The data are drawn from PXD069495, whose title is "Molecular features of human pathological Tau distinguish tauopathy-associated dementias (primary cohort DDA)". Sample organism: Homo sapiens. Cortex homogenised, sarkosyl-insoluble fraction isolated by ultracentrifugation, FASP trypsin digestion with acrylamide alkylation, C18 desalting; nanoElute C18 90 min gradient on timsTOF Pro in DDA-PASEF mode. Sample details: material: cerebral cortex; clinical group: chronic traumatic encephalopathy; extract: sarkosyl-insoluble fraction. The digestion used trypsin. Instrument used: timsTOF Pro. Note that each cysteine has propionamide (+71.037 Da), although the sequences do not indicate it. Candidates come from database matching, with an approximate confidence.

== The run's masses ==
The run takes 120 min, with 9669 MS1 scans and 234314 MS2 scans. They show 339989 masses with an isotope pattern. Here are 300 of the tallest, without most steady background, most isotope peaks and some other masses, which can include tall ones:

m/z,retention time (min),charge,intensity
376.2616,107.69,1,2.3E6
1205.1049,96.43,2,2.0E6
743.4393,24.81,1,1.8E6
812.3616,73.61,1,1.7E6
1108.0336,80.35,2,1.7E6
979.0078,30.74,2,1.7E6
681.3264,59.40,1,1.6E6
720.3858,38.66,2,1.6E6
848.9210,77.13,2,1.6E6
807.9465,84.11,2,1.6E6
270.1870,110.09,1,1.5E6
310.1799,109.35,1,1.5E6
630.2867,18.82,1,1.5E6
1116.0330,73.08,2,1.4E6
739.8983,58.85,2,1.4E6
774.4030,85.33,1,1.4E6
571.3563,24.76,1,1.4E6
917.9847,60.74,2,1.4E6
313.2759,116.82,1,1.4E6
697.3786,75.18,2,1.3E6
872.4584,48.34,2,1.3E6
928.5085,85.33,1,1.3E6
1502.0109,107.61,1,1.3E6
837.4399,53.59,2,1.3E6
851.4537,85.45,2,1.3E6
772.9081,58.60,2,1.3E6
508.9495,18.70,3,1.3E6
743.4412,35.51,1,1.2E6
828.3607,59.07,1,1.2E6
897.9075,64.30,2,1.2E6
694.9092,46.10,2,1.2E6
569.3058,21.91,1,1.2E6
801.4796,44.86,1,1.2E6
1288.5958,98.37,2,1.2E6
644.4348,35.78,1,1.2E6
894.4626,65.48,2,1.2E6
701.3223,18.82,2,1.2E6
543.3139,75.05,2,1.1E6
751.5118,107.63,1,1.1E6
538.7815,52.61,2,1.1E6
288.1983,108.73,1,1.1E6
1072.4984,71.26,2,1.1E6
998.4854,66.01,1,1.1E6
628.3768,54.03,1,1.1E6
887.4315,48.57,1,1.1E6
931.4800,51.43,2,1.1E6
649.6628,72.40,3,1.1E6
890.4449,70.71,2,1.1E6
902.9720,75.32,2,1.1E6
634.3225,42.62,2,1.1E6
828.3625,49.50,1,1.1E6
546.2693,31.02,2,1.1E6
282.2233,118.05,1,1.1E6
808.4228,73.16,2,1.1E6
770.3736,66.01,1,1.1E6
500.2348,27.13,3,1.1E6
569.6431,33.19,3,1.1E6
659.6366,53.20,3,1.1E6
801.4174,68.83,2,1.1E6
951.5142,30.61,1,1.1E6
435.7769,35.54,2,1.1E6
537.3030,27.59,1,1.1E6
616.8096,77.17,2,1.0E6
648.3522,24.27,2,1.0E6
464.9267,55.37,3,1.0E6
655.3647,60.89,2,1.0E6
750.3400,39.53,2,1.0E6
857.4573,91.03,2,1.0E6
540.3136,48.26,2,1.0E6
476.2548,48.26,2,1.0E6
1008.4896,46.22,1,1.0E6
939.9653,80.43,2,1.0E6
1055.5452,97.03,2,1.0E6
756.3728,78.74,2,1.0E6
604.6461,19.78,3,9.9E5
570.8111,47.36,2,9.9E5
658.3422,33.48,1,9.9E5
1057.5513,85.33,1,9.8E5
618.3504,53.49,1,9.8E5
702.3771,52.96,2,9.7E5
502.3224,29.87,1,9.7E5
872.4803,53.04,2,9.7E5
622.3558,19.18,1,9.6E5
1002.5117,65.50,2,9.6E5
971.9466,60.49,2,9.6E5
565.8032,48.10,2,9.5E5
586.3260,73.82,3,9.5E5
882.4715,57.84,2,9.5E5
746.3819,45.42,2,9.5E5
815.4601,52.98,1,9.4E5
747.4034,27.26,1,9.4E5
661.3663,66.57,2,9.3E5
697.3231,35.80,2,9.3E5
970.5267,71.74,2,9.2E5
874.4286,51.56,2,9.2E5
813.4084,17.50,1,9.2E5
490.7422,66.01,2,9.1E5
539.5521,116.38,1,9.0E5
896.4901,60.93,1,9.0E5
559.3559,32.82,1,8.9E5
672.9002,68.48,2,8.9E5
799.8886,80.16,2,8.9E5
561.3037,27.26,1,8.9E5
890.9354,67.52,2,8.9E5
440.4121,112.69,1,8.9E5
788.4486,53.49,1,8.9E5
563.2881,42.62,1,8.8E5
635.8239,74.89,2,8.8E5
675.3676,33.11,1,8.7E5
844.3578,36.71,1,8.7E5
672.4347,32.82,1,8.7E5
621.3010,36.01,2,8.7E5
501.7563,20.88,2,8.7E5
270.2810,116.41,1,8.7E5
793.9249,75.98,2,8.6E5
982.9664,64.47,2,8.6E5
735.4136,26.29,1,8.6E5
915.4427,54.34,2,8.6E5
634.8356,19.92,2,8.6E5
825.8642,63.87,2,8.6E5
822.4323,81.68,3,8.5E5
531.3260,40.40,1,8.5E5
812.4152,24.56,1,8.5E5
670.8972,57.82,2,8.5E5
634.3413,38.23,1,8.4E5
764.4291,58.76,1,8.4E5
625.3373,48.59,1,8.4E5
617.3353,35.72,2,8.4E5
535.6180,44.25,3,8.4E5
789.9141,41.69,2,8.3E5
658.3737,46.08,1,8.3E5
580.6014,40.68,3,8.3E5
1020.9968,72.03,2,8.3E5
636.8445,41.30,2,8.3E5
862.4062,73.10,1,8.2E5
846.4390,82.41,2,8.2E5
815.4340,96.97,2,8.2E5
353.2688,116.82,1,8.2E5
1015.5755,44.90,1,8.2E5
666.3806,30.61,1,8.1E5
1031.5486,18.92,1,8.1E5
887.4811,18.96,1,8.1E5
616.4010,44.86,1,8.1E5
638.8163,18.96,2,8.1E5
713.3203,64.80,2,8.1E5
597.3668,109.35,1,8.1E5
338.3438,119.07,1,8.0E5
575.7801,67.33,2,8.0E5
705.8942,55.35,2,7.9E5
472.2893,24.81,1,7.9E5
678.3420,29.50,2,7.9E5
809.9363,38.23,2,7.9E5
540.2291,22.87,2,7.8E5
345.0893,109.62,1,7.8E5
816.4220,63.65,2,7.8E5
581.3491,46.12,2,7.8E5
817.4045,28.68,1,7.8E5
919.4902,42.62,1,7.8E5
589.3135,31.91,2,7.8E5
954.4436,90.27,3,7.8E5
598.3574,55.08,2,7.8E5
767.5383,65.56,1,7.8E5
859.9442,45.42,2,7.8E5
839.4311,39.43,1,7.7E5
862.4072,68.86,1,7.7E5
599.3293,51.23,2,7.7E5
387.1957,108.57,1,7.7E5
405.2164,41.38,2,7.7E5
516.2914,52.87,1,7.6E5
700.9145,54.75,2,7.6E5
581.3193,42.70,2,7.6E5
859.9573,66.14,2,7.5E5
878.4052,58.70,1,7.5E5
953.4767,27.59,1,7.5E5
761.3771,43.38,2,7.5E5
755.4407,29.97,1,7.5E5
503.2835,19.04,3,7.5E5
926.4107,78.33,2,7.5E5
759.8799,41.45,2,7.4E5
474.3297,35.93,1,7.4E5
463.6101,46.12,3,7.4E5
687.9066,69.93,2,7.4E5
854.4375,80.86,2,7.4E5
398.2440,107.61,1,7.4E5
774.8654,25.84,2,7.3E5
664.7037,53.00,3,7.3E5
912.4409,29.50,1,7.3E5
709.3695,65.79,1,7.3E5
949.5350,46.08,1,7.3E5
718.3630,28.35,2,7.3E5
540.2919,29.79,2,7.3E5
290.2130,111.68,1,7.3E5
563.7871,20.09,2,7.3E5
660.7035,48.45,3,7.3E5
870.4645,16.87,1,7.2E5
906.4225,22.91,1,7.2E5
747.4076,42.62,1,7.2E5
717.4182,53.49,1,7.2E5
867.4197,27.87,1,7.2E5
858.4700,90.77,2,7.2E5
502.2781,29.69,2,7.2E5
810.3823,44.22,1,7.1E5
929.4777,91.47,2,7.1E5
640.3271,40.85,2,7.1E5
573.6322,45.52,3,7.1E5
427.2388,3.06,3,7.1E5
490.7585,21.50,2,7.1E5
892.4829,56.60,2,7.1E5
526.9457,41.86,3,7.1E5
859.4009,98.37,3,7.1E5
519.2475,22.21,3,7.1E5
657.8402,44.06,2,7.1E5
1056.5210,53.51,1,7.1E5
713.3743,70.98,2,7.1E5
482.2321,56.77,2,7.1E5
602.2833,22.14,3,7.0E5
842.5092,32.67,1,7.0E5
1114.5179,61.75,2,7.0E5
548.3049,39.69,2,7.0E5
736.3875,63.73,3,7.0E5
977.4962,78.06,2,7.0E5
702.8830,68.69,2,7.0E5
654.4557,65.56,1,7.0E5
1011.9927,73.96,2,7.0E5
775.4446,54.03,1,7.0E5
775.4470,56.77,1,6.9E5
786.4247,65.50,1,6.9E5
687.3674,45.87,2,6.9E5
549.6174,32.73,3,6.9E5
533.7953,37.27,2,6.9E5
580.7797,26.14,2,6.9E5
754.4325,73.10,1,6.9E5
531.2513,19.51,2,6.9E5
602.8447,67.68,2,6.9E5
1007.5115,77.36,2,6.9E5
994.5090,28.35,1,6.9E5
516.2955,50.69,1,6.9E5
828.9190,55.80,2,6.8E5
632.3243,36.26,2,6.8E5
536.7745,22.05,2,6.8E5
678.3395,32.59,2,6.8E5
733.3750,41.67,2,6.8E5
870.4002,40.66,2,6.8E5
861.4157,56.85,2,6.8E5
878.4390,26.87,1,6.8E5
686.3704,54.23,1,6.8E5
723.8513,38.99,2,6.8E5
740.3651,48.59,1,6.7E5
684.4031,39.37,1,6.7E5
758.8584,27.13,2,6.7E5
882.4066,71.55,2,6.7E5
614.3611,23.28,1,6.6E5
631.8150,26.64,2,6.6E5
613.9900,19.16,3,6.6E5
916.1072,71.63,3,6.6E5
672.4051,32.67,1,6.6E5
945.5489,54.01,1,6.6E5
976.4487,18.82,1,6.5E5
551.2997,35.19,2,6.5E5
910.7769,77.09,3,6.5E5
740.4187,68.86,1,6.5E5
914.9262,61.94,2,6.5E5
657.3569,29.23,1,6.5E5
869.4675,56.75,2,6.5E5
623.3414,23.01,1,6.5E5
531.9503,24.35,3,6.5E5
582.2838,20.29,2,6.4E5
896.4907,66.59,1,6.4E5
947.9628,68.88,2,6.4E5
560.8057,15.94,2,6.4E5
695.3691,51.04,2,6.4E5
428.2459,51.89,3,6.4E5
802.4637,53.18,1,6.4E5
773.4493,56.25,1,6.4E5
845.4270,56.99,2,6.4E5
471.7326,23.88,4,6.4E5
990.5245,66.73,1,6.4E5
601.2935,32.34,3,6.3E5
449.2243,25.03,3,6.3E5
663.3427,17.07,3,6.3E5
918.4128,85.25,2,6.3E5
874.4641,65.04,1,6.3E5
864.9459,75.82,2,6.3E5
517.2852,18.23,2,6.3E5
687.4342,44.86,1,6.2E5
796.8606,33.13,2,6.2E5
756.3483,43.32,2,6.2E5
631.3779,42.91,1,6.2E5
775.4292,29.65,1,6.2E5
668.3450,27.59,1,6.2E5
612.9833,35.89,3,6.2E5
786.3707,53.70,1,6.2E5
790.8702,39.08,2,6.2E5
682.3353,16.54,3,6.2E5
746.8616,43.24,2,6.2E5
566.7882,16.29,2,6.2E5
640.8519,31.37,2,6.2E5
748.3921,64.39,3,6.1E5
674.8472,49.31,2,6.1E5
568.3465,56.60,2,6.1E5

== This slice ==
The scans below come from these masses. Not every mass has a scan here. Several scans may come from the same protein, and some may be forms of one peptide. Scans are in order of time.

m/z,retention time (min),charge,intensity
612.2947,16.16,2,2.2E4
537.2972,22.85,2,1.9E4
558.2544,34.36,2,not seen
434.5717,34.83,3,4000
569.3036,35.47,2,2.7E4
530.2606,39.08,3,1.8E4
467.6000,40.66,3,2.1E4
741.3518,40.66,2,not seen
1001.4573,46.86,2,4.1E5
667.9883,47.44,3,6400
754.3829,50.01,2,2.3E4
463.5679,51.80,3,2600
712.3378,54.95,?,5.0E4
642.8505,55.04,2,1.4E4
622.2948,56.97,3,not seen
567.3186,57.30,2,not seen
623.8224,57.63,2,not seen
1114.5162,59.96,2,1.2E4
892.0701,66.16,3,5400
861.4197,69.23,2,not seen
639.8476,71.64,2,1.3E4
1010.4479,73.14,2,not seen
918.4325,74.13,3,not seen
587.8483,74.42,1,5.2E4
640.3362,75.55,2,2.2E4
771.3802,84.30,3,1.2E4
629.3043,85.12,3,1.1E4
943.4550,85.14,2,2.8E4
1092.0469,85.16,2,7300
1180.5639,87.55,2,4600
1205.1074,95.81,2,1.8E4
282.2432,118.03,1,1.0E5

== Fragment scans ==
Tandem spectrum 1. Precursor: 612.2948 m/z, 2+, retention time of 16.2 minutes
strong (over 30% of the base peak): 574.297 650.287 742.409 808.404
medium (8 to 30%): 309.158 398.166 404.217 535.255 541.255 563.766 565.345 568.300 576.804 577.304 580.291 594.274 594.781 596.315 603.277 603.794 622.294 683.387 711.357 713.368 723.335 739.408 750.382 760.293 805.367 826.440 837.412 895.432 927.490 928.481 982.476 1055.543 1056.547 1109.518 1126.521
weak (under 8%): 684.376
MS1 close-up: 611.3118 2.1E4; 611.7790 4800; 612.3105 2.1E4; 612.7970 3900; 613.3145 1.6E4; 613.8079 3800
Candidates:
  PGSSSPHPGTGSR	99%
From: Arf-GAP with GTPase, ANK repeat and PH domain-containing protein 2 (AGAP2, Q99490)
Assignments: 574.297 [y6]; 711.357 [y7 +H]; 808.404 [y8 +P]; 895.432 [y9 +S]; 982.476 [y10 +S]; 535.255 [y11^2 +S]; 1126.521 [y12 +G]; 563.766 [y12^2]; 650.287 [b7]; 1109.518 [y12-17]; 398.166 [b5-18]; 622.294 [a7]; 603.277 [precursor-18^2]

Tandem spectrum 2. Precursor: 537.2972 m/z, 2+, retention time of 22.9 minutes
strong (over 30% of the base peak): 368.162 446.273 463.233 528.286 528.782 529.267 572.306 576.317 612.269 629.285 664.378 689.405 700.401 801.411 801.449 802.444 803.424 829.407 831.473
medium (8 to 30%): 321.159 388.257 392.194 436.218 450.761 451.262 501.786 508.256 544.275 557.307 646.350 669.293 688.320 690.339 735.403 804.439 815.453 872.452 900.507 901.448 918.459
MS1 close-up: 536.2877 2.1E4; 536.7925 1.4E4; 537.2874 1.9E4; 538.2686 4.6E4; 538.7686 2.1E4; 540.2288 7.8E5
Candidates:
  QQQLLAACK	99%
From: Arf-GAP with GTPase, ANK repeat and PH domain-containing protein 2 (AGAP2, Q99490)
Assignments: 321.159 [y2 +CK]; 392.194 [y3 +A]; 463.233 [y4 +A]; 576.317 [y5 +L]; 689.405 [y6 +L]; 664.378 [b6-18]; 528.286 [precursor-18^2]; 528.782 [precursor-17^2]

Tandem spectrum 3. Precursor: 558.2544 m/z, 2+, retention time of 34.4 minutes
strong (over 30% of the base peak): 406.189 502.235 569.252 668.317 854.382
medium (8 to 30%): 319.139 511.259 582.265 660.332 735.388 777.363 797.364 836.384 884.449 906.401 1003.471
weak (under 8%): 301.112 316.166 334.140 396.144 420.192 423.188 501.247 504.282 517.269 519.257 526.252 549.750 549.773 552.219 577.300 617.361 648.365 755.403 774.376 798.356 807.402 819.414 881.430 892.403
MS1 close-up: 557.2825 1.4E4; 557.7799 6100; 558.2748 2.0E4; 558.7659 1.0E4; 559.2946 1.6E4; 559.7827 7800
Candidates:
  GGFGEVYGCR	99%
From: Beta-adrenergic receptor kinase 1 (GRK2, P25098) (or a close relative)
Assignments: 406.189 [y3 +GCR]; 569.252 [y4 +Y]; 668.317 [y5 +V]; 797.364 [y6 +E]; 854.382 [y7 +G]; 319.139 [b4]; 552.219 [y4-17]; 836.384 [y7-18]; 334.140 [int(FGE)]

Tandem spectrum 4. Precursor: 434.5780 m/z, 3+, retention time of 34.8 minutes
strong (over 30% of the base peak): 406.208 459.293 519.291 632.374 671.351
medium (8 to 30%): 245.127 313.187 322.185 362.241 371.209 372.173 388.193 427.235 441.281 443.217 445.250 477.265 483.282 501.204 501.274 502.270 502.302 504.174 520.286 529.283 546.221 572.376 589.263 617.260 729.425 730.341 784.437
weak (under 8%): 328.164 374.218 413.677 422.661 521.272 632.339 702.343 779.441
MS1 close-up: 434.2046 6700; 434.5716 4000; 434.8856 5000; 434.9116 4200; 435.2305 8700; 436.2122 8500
Candidates:
  CEEIAIIPSKK	99%
From: Small ribosomal subunit protein eS17 (RPS17, P08708)
Assignments: 362.241 [y3 +SKK]; 459.293 [y4 +P]; 572.376 [y5 +I]; 546.221 [b4]; 617.260 [b5 +A]; 730.341 [b6 +I]; 441.281 [y4-18]; 589.263 [a5]; 313.187 [int(PSK)]; 443.217 [int(EEIA)]

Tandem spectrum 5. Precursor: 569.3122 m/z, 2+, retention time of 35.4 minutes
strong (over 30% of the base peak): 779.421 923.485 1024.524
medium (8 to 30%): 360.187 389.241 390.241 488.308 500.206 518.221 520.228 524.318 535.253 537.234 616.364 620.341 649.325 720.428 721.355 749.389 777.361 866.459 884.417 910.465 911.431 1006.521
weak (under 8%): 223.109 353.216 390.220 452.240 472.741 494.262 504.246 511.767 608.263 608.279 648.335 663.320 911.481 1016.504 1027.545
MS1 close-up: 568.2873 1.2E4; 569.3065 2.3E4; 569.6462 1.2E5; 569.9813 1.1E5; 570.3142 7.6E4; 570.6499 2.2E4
Candidates:
  LTGSYQVLEK	99%
From: Arf-GAP with GTPase, ANK repeat and PH domain-containing protein 2 (AGAP2, Q99490)
Assignments: 389.241 [y3 +LEK]; 488.308 [y4 +V]; 616.364 [y5 +Q]; 779.421 [y6 +Y]; 390.220 [y6^2]; 866.459 [y7 +S]; 923.485 [y8 +G]; 1024.524 [y9 +T]; 749.389 [b7]; 1006.521 [y9-18]; 504.246 [b5-18]

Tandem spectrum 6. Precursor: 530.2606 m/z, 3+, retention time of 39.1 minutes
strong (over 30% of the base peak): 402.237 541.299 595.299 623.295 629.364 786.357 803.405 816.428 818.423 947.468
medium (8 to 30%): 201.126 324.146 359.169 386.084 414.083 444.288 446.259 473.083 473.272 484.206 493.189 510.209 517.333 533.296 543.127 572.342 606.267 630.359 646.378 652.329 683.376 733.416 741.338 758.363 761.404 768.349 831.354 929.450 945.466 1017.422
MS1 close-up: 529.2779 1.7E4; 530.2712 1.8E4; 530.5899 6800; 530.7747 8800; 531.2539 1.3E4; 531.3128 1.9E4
Candidates:
  WHEGLYCGVAPSAK	99%
From: Oxysterol-binding protein-related protein 6 (OSBPL6, Q9BZF3)
Assignments: 402.237 [y4]; 473.272 [y5 +A]; 572.342 [y6 +V]; 629.364 [y7 +G]; 803.405 [y8 +C]; 324.146 [b2 +WH]; 510.209 [b4 +EG]; 623.295 [b5 +L]; 786.357 [b6 +Y]; 1017.422 [b8 +CG]; 201.126 [y2-17]; 768.349 [b6-18]; 595.299 [a5]; 758.363 [a6]
Apparently also in the isolation window: LEGDLSLADK (2+, m/z 530.78): 446.259 [y4]; 533.296 [y5]; 646.378 [y6]; 761.404 [y7]; 818.423 [y8]; 947.468 [y9]

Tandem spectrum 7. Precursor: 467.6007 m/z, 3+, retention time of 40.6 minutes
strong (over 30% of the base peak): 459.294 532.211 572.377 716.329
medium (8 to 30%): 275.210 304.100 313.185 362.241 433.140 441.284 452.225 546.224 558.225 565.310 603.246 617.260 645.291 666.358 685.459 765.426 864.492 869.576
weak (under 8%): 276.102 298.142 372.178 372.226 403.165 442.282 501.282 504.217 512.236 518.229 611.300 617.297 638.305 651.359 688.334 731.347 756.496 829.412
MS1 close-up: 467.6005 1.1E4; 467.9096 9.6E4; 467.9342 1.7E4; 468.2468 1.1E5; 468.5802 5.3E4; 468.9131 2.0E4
Against scan 4, this peptide measures about 99.07 Da heavier. Shared peaks include scan 4's y3, y4 and y5. Moved by the same mass: scan 4's b4 to 645.291 (b5 here), b5 to 716.329 (b6 here), b6 to 829.412 (b7 here).
Candidates:
  VCEEIAIIPSKK	99%
From: Small ribosomal subunit protein eS17 (RPS17, P08708)
Assignments: 275.210 [y2 +KK]; 362.241 [y3 +S]; 459.294 [y4 +P]; 572.377 [y5 +I]; 685.459 [y6 +I]; 756.496 [y7 +A]; 869.576 [y8 +I]; 651.359 [y11^2 +CEE]; 403.165 [b3 +VCE]; 532.211 [b4 +E]; 645.291 [b5 +I]; 716.329 [b6 +A]; 829.412 [b7 +I]; 441.284 [y4-18]; 617.297 [a5]; 688.334 [a6]; 313.185 [int(PSK)]; 372.178 [int(EEI)]; 433.140 [int(CEE)]; 546.224 [int(CEEI)]

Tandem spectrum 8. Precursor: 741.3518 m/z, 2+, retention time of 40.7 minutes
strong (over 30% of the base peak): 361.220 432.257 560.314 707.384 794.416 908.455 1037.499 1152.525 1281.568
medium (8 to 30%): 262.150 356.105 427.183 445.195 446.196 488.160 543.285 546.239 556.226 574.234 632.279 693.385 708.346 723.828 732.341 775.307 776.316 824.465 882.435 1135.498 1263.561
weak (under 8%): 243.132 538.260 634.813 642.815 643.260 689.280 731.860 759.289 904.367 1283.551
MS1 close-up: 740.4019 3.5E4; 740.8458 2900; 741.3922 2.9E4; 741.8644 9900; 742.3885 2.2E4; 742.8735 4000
Candidates:
  SLEDENSFQAVSR	99%
From: Arf-GAP with GTPase, ANK repeat and PH domain-containing protein 2 (AGAP2, Q99490)
Assignments: 262.150 [y2 +SR]; 361.220 [y3 +V]; 432.257 [y4 +A]; 560.314 [y5 +Q]; 707.384 [y6 +F]; 794.416 [y7 +S]; 908.455 [y8 +N]; 1037.499 [y9 +E]; 1152.525 [y10 +D]; 1281.568 [y11 +E]; 445.195 [b4]; 574.234 [b5 +E]; 775.307 [b7 +NS]; 543.285 [y5-17]; 1135.498 [y10-17]; 1263.561 [y11-18]; 632.279 [y11-18^2]; 427.183 [b4-18]; 556.226 [b5-18]; 904.367 [b8-18]; 546.239 [a5]; 732.341 [precursor-18^2]; 243.132 [int(LE)]; 488.160 [int(EDEN)]

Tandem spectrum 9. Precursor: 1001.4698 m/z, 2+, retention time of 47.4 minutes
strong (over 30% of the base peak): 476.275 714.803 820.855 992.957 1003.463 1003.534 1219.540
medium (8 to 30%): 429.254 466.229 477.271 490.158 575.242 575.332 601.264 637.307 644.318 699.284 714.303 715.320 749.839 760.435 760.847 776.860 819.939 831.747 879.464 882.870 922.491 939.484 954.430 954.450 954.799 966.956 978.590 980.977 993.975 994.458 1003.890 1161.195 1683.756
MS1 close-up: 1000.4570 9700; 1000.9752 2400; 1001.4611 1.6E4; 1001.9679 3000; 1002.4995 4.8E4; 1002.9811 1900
Candidates:
  CAEDLAHCQSNLVELSK	60%
From: Oxysterol-binding protein-related protein 6 (OSBPL6, Q9BZF3), if the peptide is right
Assignments: 476.275 [y4]; 575.332 [y5 +V]; 490.158 [b4]; 714.303 [b12^2]; 992.957 [precursor-17^2]; 714.803 [b12^2 M+1]

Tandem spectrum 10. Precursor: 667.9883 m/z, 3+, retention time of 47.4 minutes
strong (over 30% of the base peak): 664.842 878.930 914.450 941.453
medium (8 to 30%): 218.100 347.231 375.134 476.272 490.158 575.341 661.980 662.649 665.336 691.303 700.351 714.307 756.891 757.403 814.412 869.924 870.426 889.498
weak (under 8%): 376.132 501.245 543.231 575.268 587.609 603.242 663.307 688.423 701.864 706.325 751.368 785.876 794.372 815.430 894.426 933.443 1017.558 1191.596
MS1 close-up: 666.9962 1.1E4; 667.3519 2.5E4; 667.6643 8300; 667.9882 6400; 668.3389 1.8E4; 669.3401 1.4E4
Candidates:
  CAEDLAHCQSNLVELSK	99%
From: Oxysterol-binding protein-related protein 6 (OSBPL6, Q9BZF3)
Assignments: 347.231 [y3 +LSK]; 476.272 [y4 +E]; 575.341 [y5 +V]; 688.423 [y6 +L]; 889.498 [y8 +SN]; 1017.558 [y9 +Q]; 1191.596 [y10 +C]; 664.842 [y11^2 +H]; 700.351 [y12^2 +A]; 756.891 [y13^2 +L]; 814.412 [y14^2 +D]; 878.930 [y15^2 +E]; 914.450 [y16^2 +A]; 375.134 [b3 +CAE]; 490.158 [b4 +D]; 603.242 [b5 +L]; 714.307 [b12^2]; 869.924 [y15-18^2]; 870.426 [y15-17^2]; 661.980 [precursor-18^3]

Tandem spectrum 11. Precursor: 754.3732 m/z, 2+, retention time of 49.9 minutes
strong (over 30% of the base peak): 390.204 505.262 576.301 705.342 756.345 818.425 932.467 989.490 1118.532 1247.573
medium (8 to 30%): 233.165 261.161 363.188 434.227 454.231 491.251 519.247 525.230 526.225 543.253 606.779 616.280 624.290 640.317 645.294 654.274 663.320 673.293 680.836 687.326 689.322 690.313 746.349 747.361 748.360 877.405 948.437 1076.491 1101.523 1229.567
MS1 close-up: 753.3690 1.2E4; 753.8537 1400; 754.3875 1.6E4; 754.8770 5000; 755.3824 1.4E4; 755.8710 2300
Candidates:
  FLEEGNLEAAASEK	99%
From: Oxysterol-binding protein-related protein 6 (OSBPL6, Q9BZF3)
Assignments: 363.188 [y3 +SEK]; 434.227 [y4 +A]; 505.262 [y5 +A]; 576.301 [y6 +A]; 705.342 [y7 +E]; 818.425 [y8 +L]; 932.467 [y9 +N]; 989.490 [y10 +G]; 1118.532 [y11 +E]; 1247.573 [y12 +E]; 624.290 [y12^2]; 680.836 [y13^2 +L]; 261.161 [b2 +FL]; 390.204 [b3 +E]; 519.247 [b4 +E]; 690.313 [b6 +GN]; 687.326 [y7-18]; 1101.523 [y11-17]; 1229.567 [y12-18]; 673.293 [b6-17]; 233.165 [a2]; 491.251 [a4]

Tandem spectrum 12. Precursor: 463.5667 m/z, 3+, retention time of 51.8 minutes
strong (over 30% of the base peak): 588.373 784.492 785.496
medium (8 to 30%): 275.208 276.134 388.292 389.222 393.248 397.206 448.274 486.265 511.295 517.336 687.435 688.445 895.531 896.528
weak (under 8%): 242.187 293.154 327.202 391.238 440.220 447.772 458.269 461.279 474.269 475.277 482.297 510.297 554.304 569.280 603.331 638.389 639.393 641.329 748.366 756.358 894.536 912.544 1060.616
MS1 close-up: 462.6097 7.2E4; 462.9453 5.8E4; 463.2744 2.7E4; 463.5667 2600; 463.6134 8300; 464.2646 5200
Candidates:
  SREIFDSYIMK	90%
From: Beta-adrenergic receptor kinase 1 (GRK2, P25098)
Assignments: 391.238 [y3 +IMK]; 554.304 [y4 +Y]; 641.329 [y5 +S]; 756.358 [y6 +D]; 486.265 [b4]; 748.366 [b6 +FD]; 458.269 [a4]
Apparently also in the isolation window: NVIFQPVAELKK (3+, m/z 462.61): 275.208 [y2]; 327.202 [b3]; 388.292 [y3]; 474.269 [b4]; 517.336 [y4]; 588.373 [y5]; 784.492 [y7]

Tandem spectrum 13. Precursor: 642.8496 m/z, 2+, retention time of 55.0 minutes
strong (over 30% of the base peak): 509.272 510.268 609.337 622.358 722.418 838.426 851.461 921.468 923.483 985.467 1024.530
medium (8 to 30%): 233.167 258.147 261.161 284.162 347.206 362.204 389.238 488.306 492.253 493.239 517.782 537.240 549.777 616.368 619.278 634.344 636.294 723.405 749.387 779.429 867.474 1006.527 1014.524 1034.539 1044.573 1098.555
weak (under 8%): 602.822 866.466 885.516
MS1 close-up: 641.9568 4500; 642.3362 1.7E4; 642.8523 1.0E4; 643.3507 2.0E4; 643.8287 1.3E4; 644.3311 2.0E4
Compared with scan 5, the neutral mass is about 147.07 Da heavier. Shared peaks include scan 5's y3, y4, y5, y6, y7, y8 and y9.
Candidates:
  FLTGSYQVLEK	99%
From: Arf-GAP with GTPase, ANK repeat and PH domain-containing protein 2 (AGAP2, Q99490)
Assignments: 389.238 [y3 +LEK]; 488.306 [y4 +V]; 616.368 [y5 +Q]; 779.429 [y6 +Y]; 866.466 [y7 +S]; 923.483 [y8 +G]; 1024.530 [y9 +T]; 261.161 [b2 +FL]; 362.204 [b3 +T]; 258.147 [y2-18]; 1006.527 [y9-18]; 233.167 [a2]; 634.344 [precursor-17^2]; 867.474 [y7 M+1]
Apparently also in the isolation window: STLM[+15.9949]DTLFNTK (2+, m/z 643.82): 509.272 [y4]; 622.358 [y5]; 723.405 [y6]; 838.426 [y7]; 985.467 [y8]; 1098.555 [y9]

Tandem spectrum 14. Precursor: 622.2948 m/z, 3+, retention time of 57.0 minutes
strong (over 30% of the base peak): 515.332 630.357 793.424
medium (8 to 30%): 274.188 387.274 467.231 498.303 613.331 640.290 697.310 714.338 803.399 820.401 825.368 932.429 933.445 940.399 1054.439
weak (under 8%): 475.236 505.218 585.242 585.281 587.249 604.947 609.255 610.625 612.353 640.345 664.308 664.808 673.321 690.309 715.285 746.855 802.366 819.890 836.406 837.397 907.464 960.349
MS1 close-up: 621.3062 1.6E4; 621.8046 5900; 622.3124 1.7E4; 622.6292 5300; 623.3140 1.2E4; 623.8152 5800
Candidates:
  EPFFHGQDNYDQLVR	99%
From: Casein kinase II subunit alpha' (CSNK2A2, P19784)
Assignments: 274.188 [y2 +VR]; 387.274 [y3 +L]; 515.332 [y4 +Q]; 630.357 [y5 +D]; 793.424 [y6 +Y]; 907.464 [y7 +N]; 819.890 [y13^2]; 498.303 [y4-17]; 612.353 [y5-18]; 613.331 [y5-17]; 664.308 [y11-17^2]; 640.290 [b5-18]; 697.310 [b6-18]; 825.368 [b7-18]; 940.399 [b8-18]; 1054.439 [b9-18]; 609.255 [b10-18^2]; 714.338 [int(PFFHGQ)]; 664.808 [y11-17^2 M+1]

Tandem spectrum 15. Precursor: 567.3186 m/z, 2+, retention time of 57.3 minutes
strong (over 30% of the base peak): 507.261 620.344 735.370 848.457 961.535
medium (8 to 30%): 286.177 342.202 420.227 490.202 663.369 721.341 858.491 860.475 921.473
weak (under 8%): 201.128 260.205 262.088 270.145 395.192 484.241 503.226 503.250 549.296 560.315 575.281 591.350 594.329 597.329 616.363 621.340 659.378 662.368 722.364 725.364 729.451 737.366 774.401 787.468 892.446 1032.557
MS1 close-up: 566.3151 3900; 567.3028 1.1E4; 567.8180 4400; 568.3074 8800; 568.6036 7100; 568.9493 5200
Candidates:
  TALLDISCVK	99%
From: Long-chain-fatty-acid--CoA ligase 4 (ACSL4, O60488)
Assignments: 420.227 [y3 +CVK]; 507.261 [y4 +S]; 620.344 [y5 +I]; 735.370 [y6 +D]; 848.457 [y7 +L]; 961.535 [y8 +L]; 286.177 [b3 +TAL]; 262.088 [int(SC)]; 342.202 [int(LLD)]

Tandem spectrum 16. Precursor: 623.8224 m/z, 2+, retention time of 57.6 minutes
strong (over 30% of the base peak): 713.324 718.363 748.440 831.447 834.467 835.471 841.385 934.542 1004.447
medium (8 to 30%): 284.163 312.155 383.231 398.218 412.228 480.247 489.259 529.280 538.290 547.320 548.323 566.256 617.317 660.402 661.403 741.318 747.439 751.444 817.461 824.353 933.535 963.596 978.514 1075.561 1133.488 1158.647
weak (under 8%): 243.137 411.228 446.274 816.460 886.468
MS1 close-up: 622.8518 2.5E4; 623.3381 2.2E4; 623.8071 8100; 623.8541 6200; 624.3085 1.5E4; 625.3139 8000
Candidates:
  GNPFLTQWQR	99%
From: Beta-adrenergic receptor kinase 1 (GRK2, P25098) (or a close relative)
Assignments: 489.259 [y3 +WQR]; 617.317 [y4 +Q]; 718.363 [y5 +T]; 831.447 [y6 +L]; 978.514 [y7 +F]; 1075.561 [y8 +P]; 538.290 [y8^2]; 529.280 [b5]

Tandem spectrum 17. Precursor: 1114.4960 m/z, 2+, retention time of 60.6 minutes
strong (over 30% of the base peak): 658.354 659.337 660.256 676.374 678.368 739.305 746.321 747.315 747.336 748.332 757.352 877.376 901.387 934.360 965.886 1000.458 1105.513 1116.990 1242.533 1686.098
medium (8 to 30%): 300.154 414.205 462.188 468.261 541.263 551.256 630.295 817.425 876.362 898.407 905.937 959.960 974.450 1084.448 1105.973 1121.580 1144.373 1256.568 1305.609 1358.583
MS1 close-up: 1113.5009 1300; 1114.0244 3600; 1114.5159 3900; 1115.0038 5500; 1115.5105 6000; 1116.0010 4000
Candidates:
  ATLNYLNGDYEVEPGCGGER	60%
  VKMEDGEFWMSFRDFM[+15.9949]R with an M+1 precursor	5%
From: Adenylate cyclase type 5 (ADCY5, O95622), if the peptide is right
Assignments for the first candidate: 746.321 [y7]; 974.450 [y9 +VE]; 676.374 [b6]; 658.354 [b6-18]; 659.337 [b6-17]; 1105.513 [precursor-18^2]; 1105.973 [precursor-17^2]

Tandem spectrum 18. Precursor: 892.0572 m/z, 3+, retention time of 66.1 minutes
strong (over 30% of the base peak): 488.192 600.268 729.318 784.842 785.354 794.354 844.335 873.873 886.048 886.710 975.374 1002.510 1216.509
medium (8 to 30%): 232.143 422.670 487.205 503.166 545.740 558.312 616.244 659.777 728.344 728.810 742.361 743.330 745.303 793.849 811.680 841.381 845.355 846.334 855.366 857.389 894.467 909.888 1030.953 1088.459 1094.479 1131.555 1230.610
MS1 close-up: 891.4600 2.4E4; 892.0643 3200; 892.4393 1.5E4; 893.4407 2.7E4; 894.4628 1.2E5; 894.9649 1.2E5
Candidates:
  LEDEEQLAHQYETIMDECGHGR	99%
From: Synaptic vesicle glycoprotein 2B (SV2B, Q7L1I2)
Assignments: 232.143 [y2 +GR]; 600.268 [y5 +CGH]; 729.318 [y6 +E]; 844.335 [y7 +D]; 422.670 [y7^2]; 975.374 [y8 +M]; 488.192 [y8^2]; 1088.459 [y9 +I]; 659.777 [y11^2 +ET]; 873.873 [y14^2 +HQY]; 1094.479 [y18^2]; 1216.509 [y20^2 +DE]; 487.205 [b4]; 616.244 [b5 +E]; 857.389 [b7 +QL]; 743.330 [b12^2]; 793.849 [b13^2 +T]; 784.842 [b13-18^2]; 841.381 [b14-18^2]; 886.048 [precursor-18^3]; 794.354 [b13^2 M+1]

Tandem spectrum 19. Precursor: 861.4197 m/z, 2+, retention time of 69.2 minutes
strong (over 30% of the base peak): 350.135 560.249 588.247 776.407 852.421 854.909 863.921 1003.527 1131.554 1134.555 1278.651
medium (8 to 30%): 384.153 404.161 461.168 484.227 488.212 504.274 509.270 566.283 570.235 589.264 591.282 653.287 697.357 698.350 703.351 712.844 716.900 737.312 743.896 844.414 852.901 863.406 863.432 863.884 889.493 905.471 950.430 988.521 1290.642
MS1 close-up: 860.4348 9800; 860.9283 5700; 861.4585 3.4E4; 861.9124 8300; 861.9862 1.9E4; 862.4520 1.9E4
Candidates:
  QYADICLFSTAQYK	65%
From: Beta-arrestin-2 (ARRB2, P32121), if the peptide is right
Assignments: 509.270 [y4]; 697.357 [y6 +ST]; 844.414 [y7 +F]; 1131.554 [y9 +CL]; 566.283 [y9^2]; 591.282 [b5]; 461.168 [b4-17]; 852.421 [precursor-18^2]; 852.901 [precursor-17^2]

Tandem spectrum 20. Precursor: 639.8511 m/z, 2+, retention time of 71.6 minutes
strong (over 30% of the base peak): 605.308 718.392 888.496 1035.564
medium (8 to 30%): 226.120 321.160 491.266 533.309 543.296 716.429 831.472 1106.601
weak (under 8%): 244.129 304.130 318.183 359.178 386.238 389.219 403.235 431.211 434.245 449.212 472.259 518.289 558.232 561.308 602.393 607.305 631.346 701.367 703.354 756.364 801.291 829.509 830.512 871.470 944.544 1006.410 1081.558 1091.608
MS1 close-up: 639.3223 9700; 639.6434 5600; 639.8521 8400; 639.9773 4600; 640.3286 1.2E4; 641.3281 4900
Candidates:
  ATAFGILNGLCK	99%
From: Synaptic vesicle glycoprotein 2B (SV2B, Q7L1I2)
Assignments: 321.160 [y2 +CK]; 434.245 [y3 +L]; 491.266 [y4 +G]; 605.308 [y5 +N]; 718.392 [y6 +L]; 831.472 [y7 +I]; 888.496 [y8 +G]; 1035.564 [y9 +F]; 518.289 [y9^2]; 1106.601 [y10 +A]; 244.129 [b3 +ATA]; 561.308 [b6 +FGI]; 304.130 [y2-17]; 701.367 [y6-17]; 871.470 [y8-17]; 226.120 [b3-18]; 543.296 [b6-18]; 533.309 [a6]; 631.346 [precursor-17^2]; 318.183 [int(FGI)]; 389.219 [int(AFGI)]

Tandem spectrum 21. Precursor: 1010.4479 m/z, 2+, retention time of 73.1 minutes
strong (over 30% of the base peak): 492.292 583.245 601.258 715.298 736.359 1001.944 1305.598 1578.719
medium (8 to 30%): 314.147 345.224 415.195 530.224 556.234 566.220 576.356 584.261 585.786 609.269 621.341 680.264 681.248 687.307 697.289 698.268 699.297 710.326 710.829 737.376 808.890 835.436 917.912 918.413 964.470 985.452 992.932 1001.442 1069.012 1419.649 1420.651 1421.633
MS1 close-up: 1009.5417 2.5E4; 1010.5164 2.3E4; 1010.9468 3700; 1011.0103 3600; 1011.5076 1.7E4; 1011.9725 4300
Candidates:
  NAQESANPEDEVDEFLGR	99%
From: Adenylate cyclase type 5 (ADCY5, O95622)
Assignments: 345.224 [y3 +LGR]; 492.292 [y4 +F]; 621.341 [y5 +E]; 736.359 [y6 +D]; 835.436 [y7 +V]; 964.470 [y8 +E]; 1305.598 [y11 +PED]; 1419.649 [y12 +N]; 710.326 [y12^2]; 917.912 [y16^2]; 314.147 [b3 +NAQ]; 530.224 [b5 +ES]; 601.258 [b6 +A]; 715.298 [b7 +N]; 583.245 [b6-18]; 697.289 [b7-18]; 698.268 [b7-17]; 687.307 [a7]; 1001.442 [precursor-18^2]; 1001.944 [precursor-17^2]; 710.829 [y12^2 M+1]; 918.413 [y16^2 M+1]; 1420.651 [y12 M+1]

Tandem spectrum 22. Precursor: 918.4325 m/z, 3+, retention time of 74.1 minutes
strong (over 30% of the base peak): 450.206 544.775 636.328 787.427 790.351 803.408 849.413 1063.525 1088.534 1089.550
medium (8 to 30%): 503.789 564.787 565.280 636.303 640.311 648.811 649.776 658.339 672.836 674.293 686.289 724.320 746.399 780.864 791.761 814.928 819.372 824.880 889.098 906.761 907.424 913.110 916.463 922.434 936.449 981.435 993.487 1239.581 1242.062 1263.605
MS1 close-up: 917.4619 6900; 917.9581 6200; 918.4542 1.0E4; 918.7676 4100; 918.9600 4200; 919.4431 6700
Candidates:
  DASFHIFPSTSTAESSPAANVSVMDGK	60%
From: Oxysterol-binding protein-related protein 6 (OSBPL6, Q9BZF3), if the peptide is right
Assignments: 450.206 [y4]; 636.303 [y6 +SV]; 849.413 [y8 +NV]; 1088.534 [y11 +PAA]; 544.775 [y11^2]

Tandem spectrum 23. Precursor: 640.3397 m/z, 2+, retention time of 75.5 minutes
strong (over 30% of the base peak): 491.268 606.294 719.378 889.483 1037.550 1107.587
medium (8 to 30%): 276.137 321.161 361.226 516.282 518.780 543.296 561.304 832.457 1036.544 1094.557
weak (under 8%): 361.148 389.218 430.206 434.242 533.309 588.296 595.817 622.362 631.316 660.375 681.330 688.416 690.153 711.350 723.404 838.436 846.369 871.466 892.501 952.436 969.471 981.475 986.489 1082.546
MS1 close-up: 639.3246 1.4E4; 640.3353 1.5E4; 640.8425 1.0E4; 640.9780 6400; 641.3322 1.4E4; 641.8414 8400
Compared with scan 20, the neutral mass is about 0.98 Da heavier. Shared peaks include that scan's b6, y2, y3 and y4. Shifted by that mass: that scan's y5 to 606.294, y6 to 719.378, y7 to 832.457, y8 to 889.483, y9 to 1036.544.
Candidates:
  ATAFGILN[+0.9840]GLCK	99%
From: Synaptic vesicle glycoprotein 2B (SV2B, Q7L1I2)
Assignments: 321.161 [y2 +CK]; 434.242 [y3 +L]; 491.268 [y4 +G]; 606.294 [y5 +N[+0.9840]]; 719.378 [y6 +L]; 832.457 [y7 +I]; 889.483 [y8 +G]; 1036.544 [y9 +F]; 518.780 [y9^2]; 1107.587 [y10 +A]; 561.304 [b6]; 595.817 [y11-18^2]; 430.206 [b5-18]; 543.296 [b6-18]; 533.309 [a6]; 276.137 [int(AFG)]; 389.218 [int(AFGI)]; 1037.550 [y9 M+1]

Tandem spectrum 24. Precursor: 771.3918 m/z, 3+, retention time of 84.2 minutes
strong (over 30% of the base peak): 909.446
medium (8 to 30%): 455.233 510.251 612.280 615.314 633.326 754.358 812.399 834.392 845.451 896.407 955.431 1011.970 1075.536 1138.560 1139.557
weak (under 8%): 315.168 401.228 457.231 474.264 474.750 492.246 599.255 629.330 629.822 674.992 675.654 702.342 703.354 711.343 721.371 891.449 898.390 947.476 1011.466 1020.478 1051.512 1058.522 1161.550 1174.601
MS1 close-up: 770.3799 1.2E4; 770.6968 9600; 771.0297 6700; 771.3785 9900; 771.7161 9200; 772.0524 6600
Candidates:
  LDFGSLSNLQVTQPTVGM[+15.9949]NFK	90%
From: Small ribosomal subunit protein eS17 (RPS17, P08708)
Assignments: 612.280 [y5]; 711.343 [y6 +V]; 812.399 [y7 +T]; 909.446 [y8 +P]; 455.233 [y8^2]; 1138.560 [y10 +TQ]; 633.326 [b6]; 834.392 [b8 +SN]; 947.476 [b9 +L]; 1075.536 [b10 +Q]; 1174.601 [b11 +V]; 845.451 [y8-64]; 891.449 [y8-18]; 1020.478 [y9-17]; 510.251 [y9-18^2]; 615.314 [b6-18]; 702.342 [b7-18]; 1058.522 [b10-17]; 315.168 [int(LSN)]; 1139.557 [y10 M+1]

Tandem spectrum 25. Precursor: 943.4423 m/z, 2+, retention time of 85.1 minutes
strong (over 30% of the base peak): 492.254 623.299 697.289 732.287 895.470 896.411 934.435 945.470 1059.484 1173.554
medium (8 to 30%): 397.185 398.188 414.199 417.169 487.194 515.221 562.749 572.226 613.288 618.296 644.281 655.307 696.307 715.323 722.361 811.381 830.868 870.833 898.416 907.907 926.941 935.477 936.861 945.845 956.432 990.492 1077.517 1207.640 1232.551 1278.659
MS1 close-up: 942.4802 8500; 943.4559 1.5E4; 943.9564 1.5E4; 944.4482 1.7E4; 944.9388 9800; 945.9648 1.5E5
Candidates:
  QVWDNALYCVMGPYR	90%
From: Synaptic vesicle glycoprotein 2B (SV2B, Q7L1I2)
Assignments: 492.254 [y4]; 623.299 [y5 +M]; 722.361 [y6 +V]; 896.411 [y7 +C]; 1059.484 [y8 +Y]; 397.185 [b3-17]; 696.307 [b6-18]; 697.289 [b6-17]; 934.435 [precursor-18^2]; 414.199 [int(DNAL)]; 487.194 [int(WDNA)]; 515.221 [int(VWDN)]

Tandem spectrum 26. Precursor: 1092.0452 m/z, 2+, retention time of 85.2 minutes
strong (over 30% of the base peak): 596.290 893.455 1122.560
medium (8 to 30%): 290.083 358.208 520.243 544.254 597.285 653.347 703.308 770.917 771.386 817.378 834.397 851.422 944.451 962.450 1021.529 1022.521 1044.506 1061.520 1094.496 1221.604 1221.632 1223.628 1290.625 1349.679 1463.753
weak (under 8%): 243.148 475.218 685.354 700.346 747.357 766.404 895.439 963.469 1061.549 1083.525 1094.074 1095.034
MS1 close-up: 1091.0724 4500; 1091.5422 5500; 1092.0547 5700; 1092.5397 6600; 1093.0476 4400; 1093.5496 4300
Candidates:
  DFGSLSNLQVTQPTVGMNFK	90%
From: Small ribosomal subunit protein eS17 (RPS17, P08708)
Assignments: 596.290 [y5]; 893.455 [y8 +PTV]; 1021.529 [y9 +Q]; 1122.560 [y10 +T]; 1221.632 [y11 +V]; 1349.679 [y12 +Q]; 520.243 [b5]; 834.397 [b8 +SNL]; 962.450 [b9 +Q]; 1061.520 [b10 +V]; 1290.625 [b12 +TQ]; 703.308 [b7-18]; 817.378 [b8-17]; 944.451 [b9-18]; 1044.506 [b10-17]; 1083.525 [precursor-17^2]

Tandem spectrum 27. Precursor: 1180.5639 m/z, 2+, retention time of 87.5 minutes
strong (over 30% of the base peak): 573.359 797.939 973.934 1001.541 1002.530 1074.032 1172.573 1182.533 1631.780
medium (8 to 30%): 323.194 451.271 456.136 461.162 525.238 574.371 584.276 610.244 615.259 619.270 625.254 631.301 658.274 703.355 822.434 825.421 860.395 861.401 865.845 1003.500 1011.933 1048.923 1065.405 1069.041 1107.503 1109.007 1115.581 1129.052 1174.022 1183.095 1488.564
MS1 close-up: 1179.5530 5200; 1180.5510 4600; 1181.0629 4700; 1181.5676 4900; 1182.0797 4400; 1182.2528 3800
Candidates:
  GVEGTWVDICNNPAMEAEILK	60%
From: Long-chain-fatty-acid--CoA ligase 4 (ACSL4, O60488), if the peptide is right
Assignments: 573.359 [y5]; 1001.541 [y9]; 1115.581 [y10 +N]; 1631.780 [y14]

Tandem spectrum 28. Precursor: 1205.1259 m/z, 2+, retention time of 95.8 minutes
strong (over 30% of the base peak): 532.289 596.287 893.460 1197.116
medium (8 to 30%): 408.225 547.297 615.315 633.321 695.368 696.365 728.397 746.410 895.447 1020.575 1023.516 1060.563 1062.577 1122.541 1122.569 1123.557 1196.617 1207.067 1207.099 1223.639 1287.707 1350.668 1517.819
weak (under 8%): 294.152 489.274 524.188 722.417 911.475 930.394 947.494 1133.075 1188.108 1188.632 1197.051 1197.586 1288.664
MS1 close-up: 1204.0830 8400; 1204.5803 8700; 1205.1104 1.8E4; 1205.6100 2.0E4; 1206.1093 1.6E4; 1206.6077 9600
Compared with scan 26, the neutral mass is about 226.16 Da heavier. Recurring here: that scan's y5, y8 and y10. Moved by the same mass: that scan's b5 to 746.410 (b7 here), b8 to 1060.563 (b10 here), b9 to 1188.632 (b11 here), b10 to 1287.707 (b12 here).
Candidates:
  LLDFGSLSNLQVTQPTVGMNFK	99%
From: Small ribosomal subunit protein eS17 (RPS17, P08708)
Assignments: 408.225 [y3 +NFK]; 596.287 [y5 +GM]; 695.368 [y6 +V]; 893.460 [y8 +PT]; 1122.569 [y10 +TQ]; 489.274 [b4]; 633.321 [b6 +GS]; 746.410 [b7 +L]; 947.494 [b9 +SN]; 1060.563 [b10 +L]; 1188.632 [b11 +Q]; 1287.707 [b12 +V]; 615.315 [b6-18]; 728.397 [b7-18]; 1196.617 [precursor-17^2]

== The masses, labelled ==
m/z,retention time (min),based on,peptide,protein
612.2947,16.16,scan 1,PGSSSPHPGTGSR,AGAP2
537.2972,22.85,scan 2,QQQLLAACK,AGAP2
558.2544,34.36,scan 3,GGFGEVYGCR,GRK2 (or a close relative)
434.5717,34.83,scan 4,CEEIAIIPSKK,RPS17
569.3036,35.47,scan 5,LTGSYQVLEK,AGAP2
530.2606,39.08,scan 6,WHEGLYCGVAPSAK,OSBPL6
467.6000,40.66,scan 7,VCEEIAIIPSKK,RPS17
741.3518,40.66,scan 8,SLEDENSFQAVSR,AGAP2
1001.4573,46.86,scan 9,CAEDLAHCQSNLVELSK (uncertain),"OSBPL6, if the peptide is right"
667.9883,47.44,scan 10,CAEDLAHCQSNLVELSK,OSBPL6
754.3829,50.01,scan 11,FLEEGNLEAAASEK,OSBPL6
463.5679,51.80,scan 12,SREIFDSYIMK,GRK2
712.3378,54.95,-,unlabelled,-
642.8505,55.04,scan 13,FLTGSYQVLEK,AGAP2
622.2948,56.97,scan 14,EPFFHGQDNYDQLVR,CSNK2A2
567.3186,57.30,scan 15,TALLDISCVK,ACSL4
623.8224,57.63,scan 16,GNPFLTQWQR,GRK2 (or a close relative)
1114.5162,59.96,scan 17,ATLNYLNGDYEVEPGCGGER (uncertain),"ADCY5, if the peptide is right"
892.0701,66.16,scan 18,LEDEEQLAHQYETIMDECGHGR,SV2B
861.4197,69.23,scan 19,QYADICLFSTAQYK (uncertain),"ARRB2, if the peptide is right"
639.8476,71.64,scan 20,ATAFGILNGLCK,SV2B
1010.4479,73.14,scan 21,NAQESANPEDEVDEFLGR,ADCY5
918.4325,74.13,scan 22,DASFHIFPSTSTAESSPAANVSVMDGK (uncertain),"OSBPL6, if the peptide is right"
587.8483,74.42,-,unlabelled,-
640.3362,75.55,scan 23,ATAFGILN[+0.9840]GLCK,SV2B
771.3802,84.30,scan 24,LDFGSLSNLQVTQPTVGM[+15.9949]NFK,RPS17
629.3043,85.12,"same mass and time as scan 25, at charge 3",QVWDNALYCVMGPYR,SV2B
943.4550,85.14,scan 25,QVWDNALYCVMGPYR,SV2B
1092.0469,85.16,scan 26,DFGSLSNLQVTQPTVGMNFK,RPS17
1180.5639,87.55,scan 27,GVEGTWVDICNNPAMEAEILK (uncertain),"ACSL4, if the peptide is right"
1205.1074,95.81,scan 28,LLDFGSLSNLQVTQPTVGMNFK,RPS17
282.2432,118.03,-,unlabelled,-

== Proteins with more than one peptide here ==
- Scans 1, 2, 5, 8 and 13: 5 peptides of Arf-GAP with GTPase, ANK repeat and PH domain-containing protein 2 (AGAP2, Q99490). These scans cover residues 164-176, 426-436, 480-492 and 572-580 of its 1192 residues.
- Scans 3, 12 and 16: 3 peptides of Beta-adrenergic receptor kinase 1 (GRK2, P25098). These scans cover residues 105-115, 200-209 and 569-578 of its 689 residues. 2 of the peptides could also come from a close relative.
- Scans 4, 7, 24, 26 and 28: 5 peptides of Small ribosomal subunit protein eS17 (RPS17, P08708). These scans cover residues 34-45 and 108-129 of its 135 residues.
- Scans 6, 10 and 11: 3 peptides of Oxysterol-binding protein-related protein 6 (OSBPL6, Q9BZF3). These scans cover residues 261-277, 797-810 and 859-872 of its 934 residues. Scans 9 and 22 may belong here too.
- Scans 18, 20, 23 and 25: 3 peptides of Synaptic vesicle glycoprotein 2B (SV2B, Q7L1I2). These scans cover residues 85-106, 373-387 and 624-635 of its 683 residues.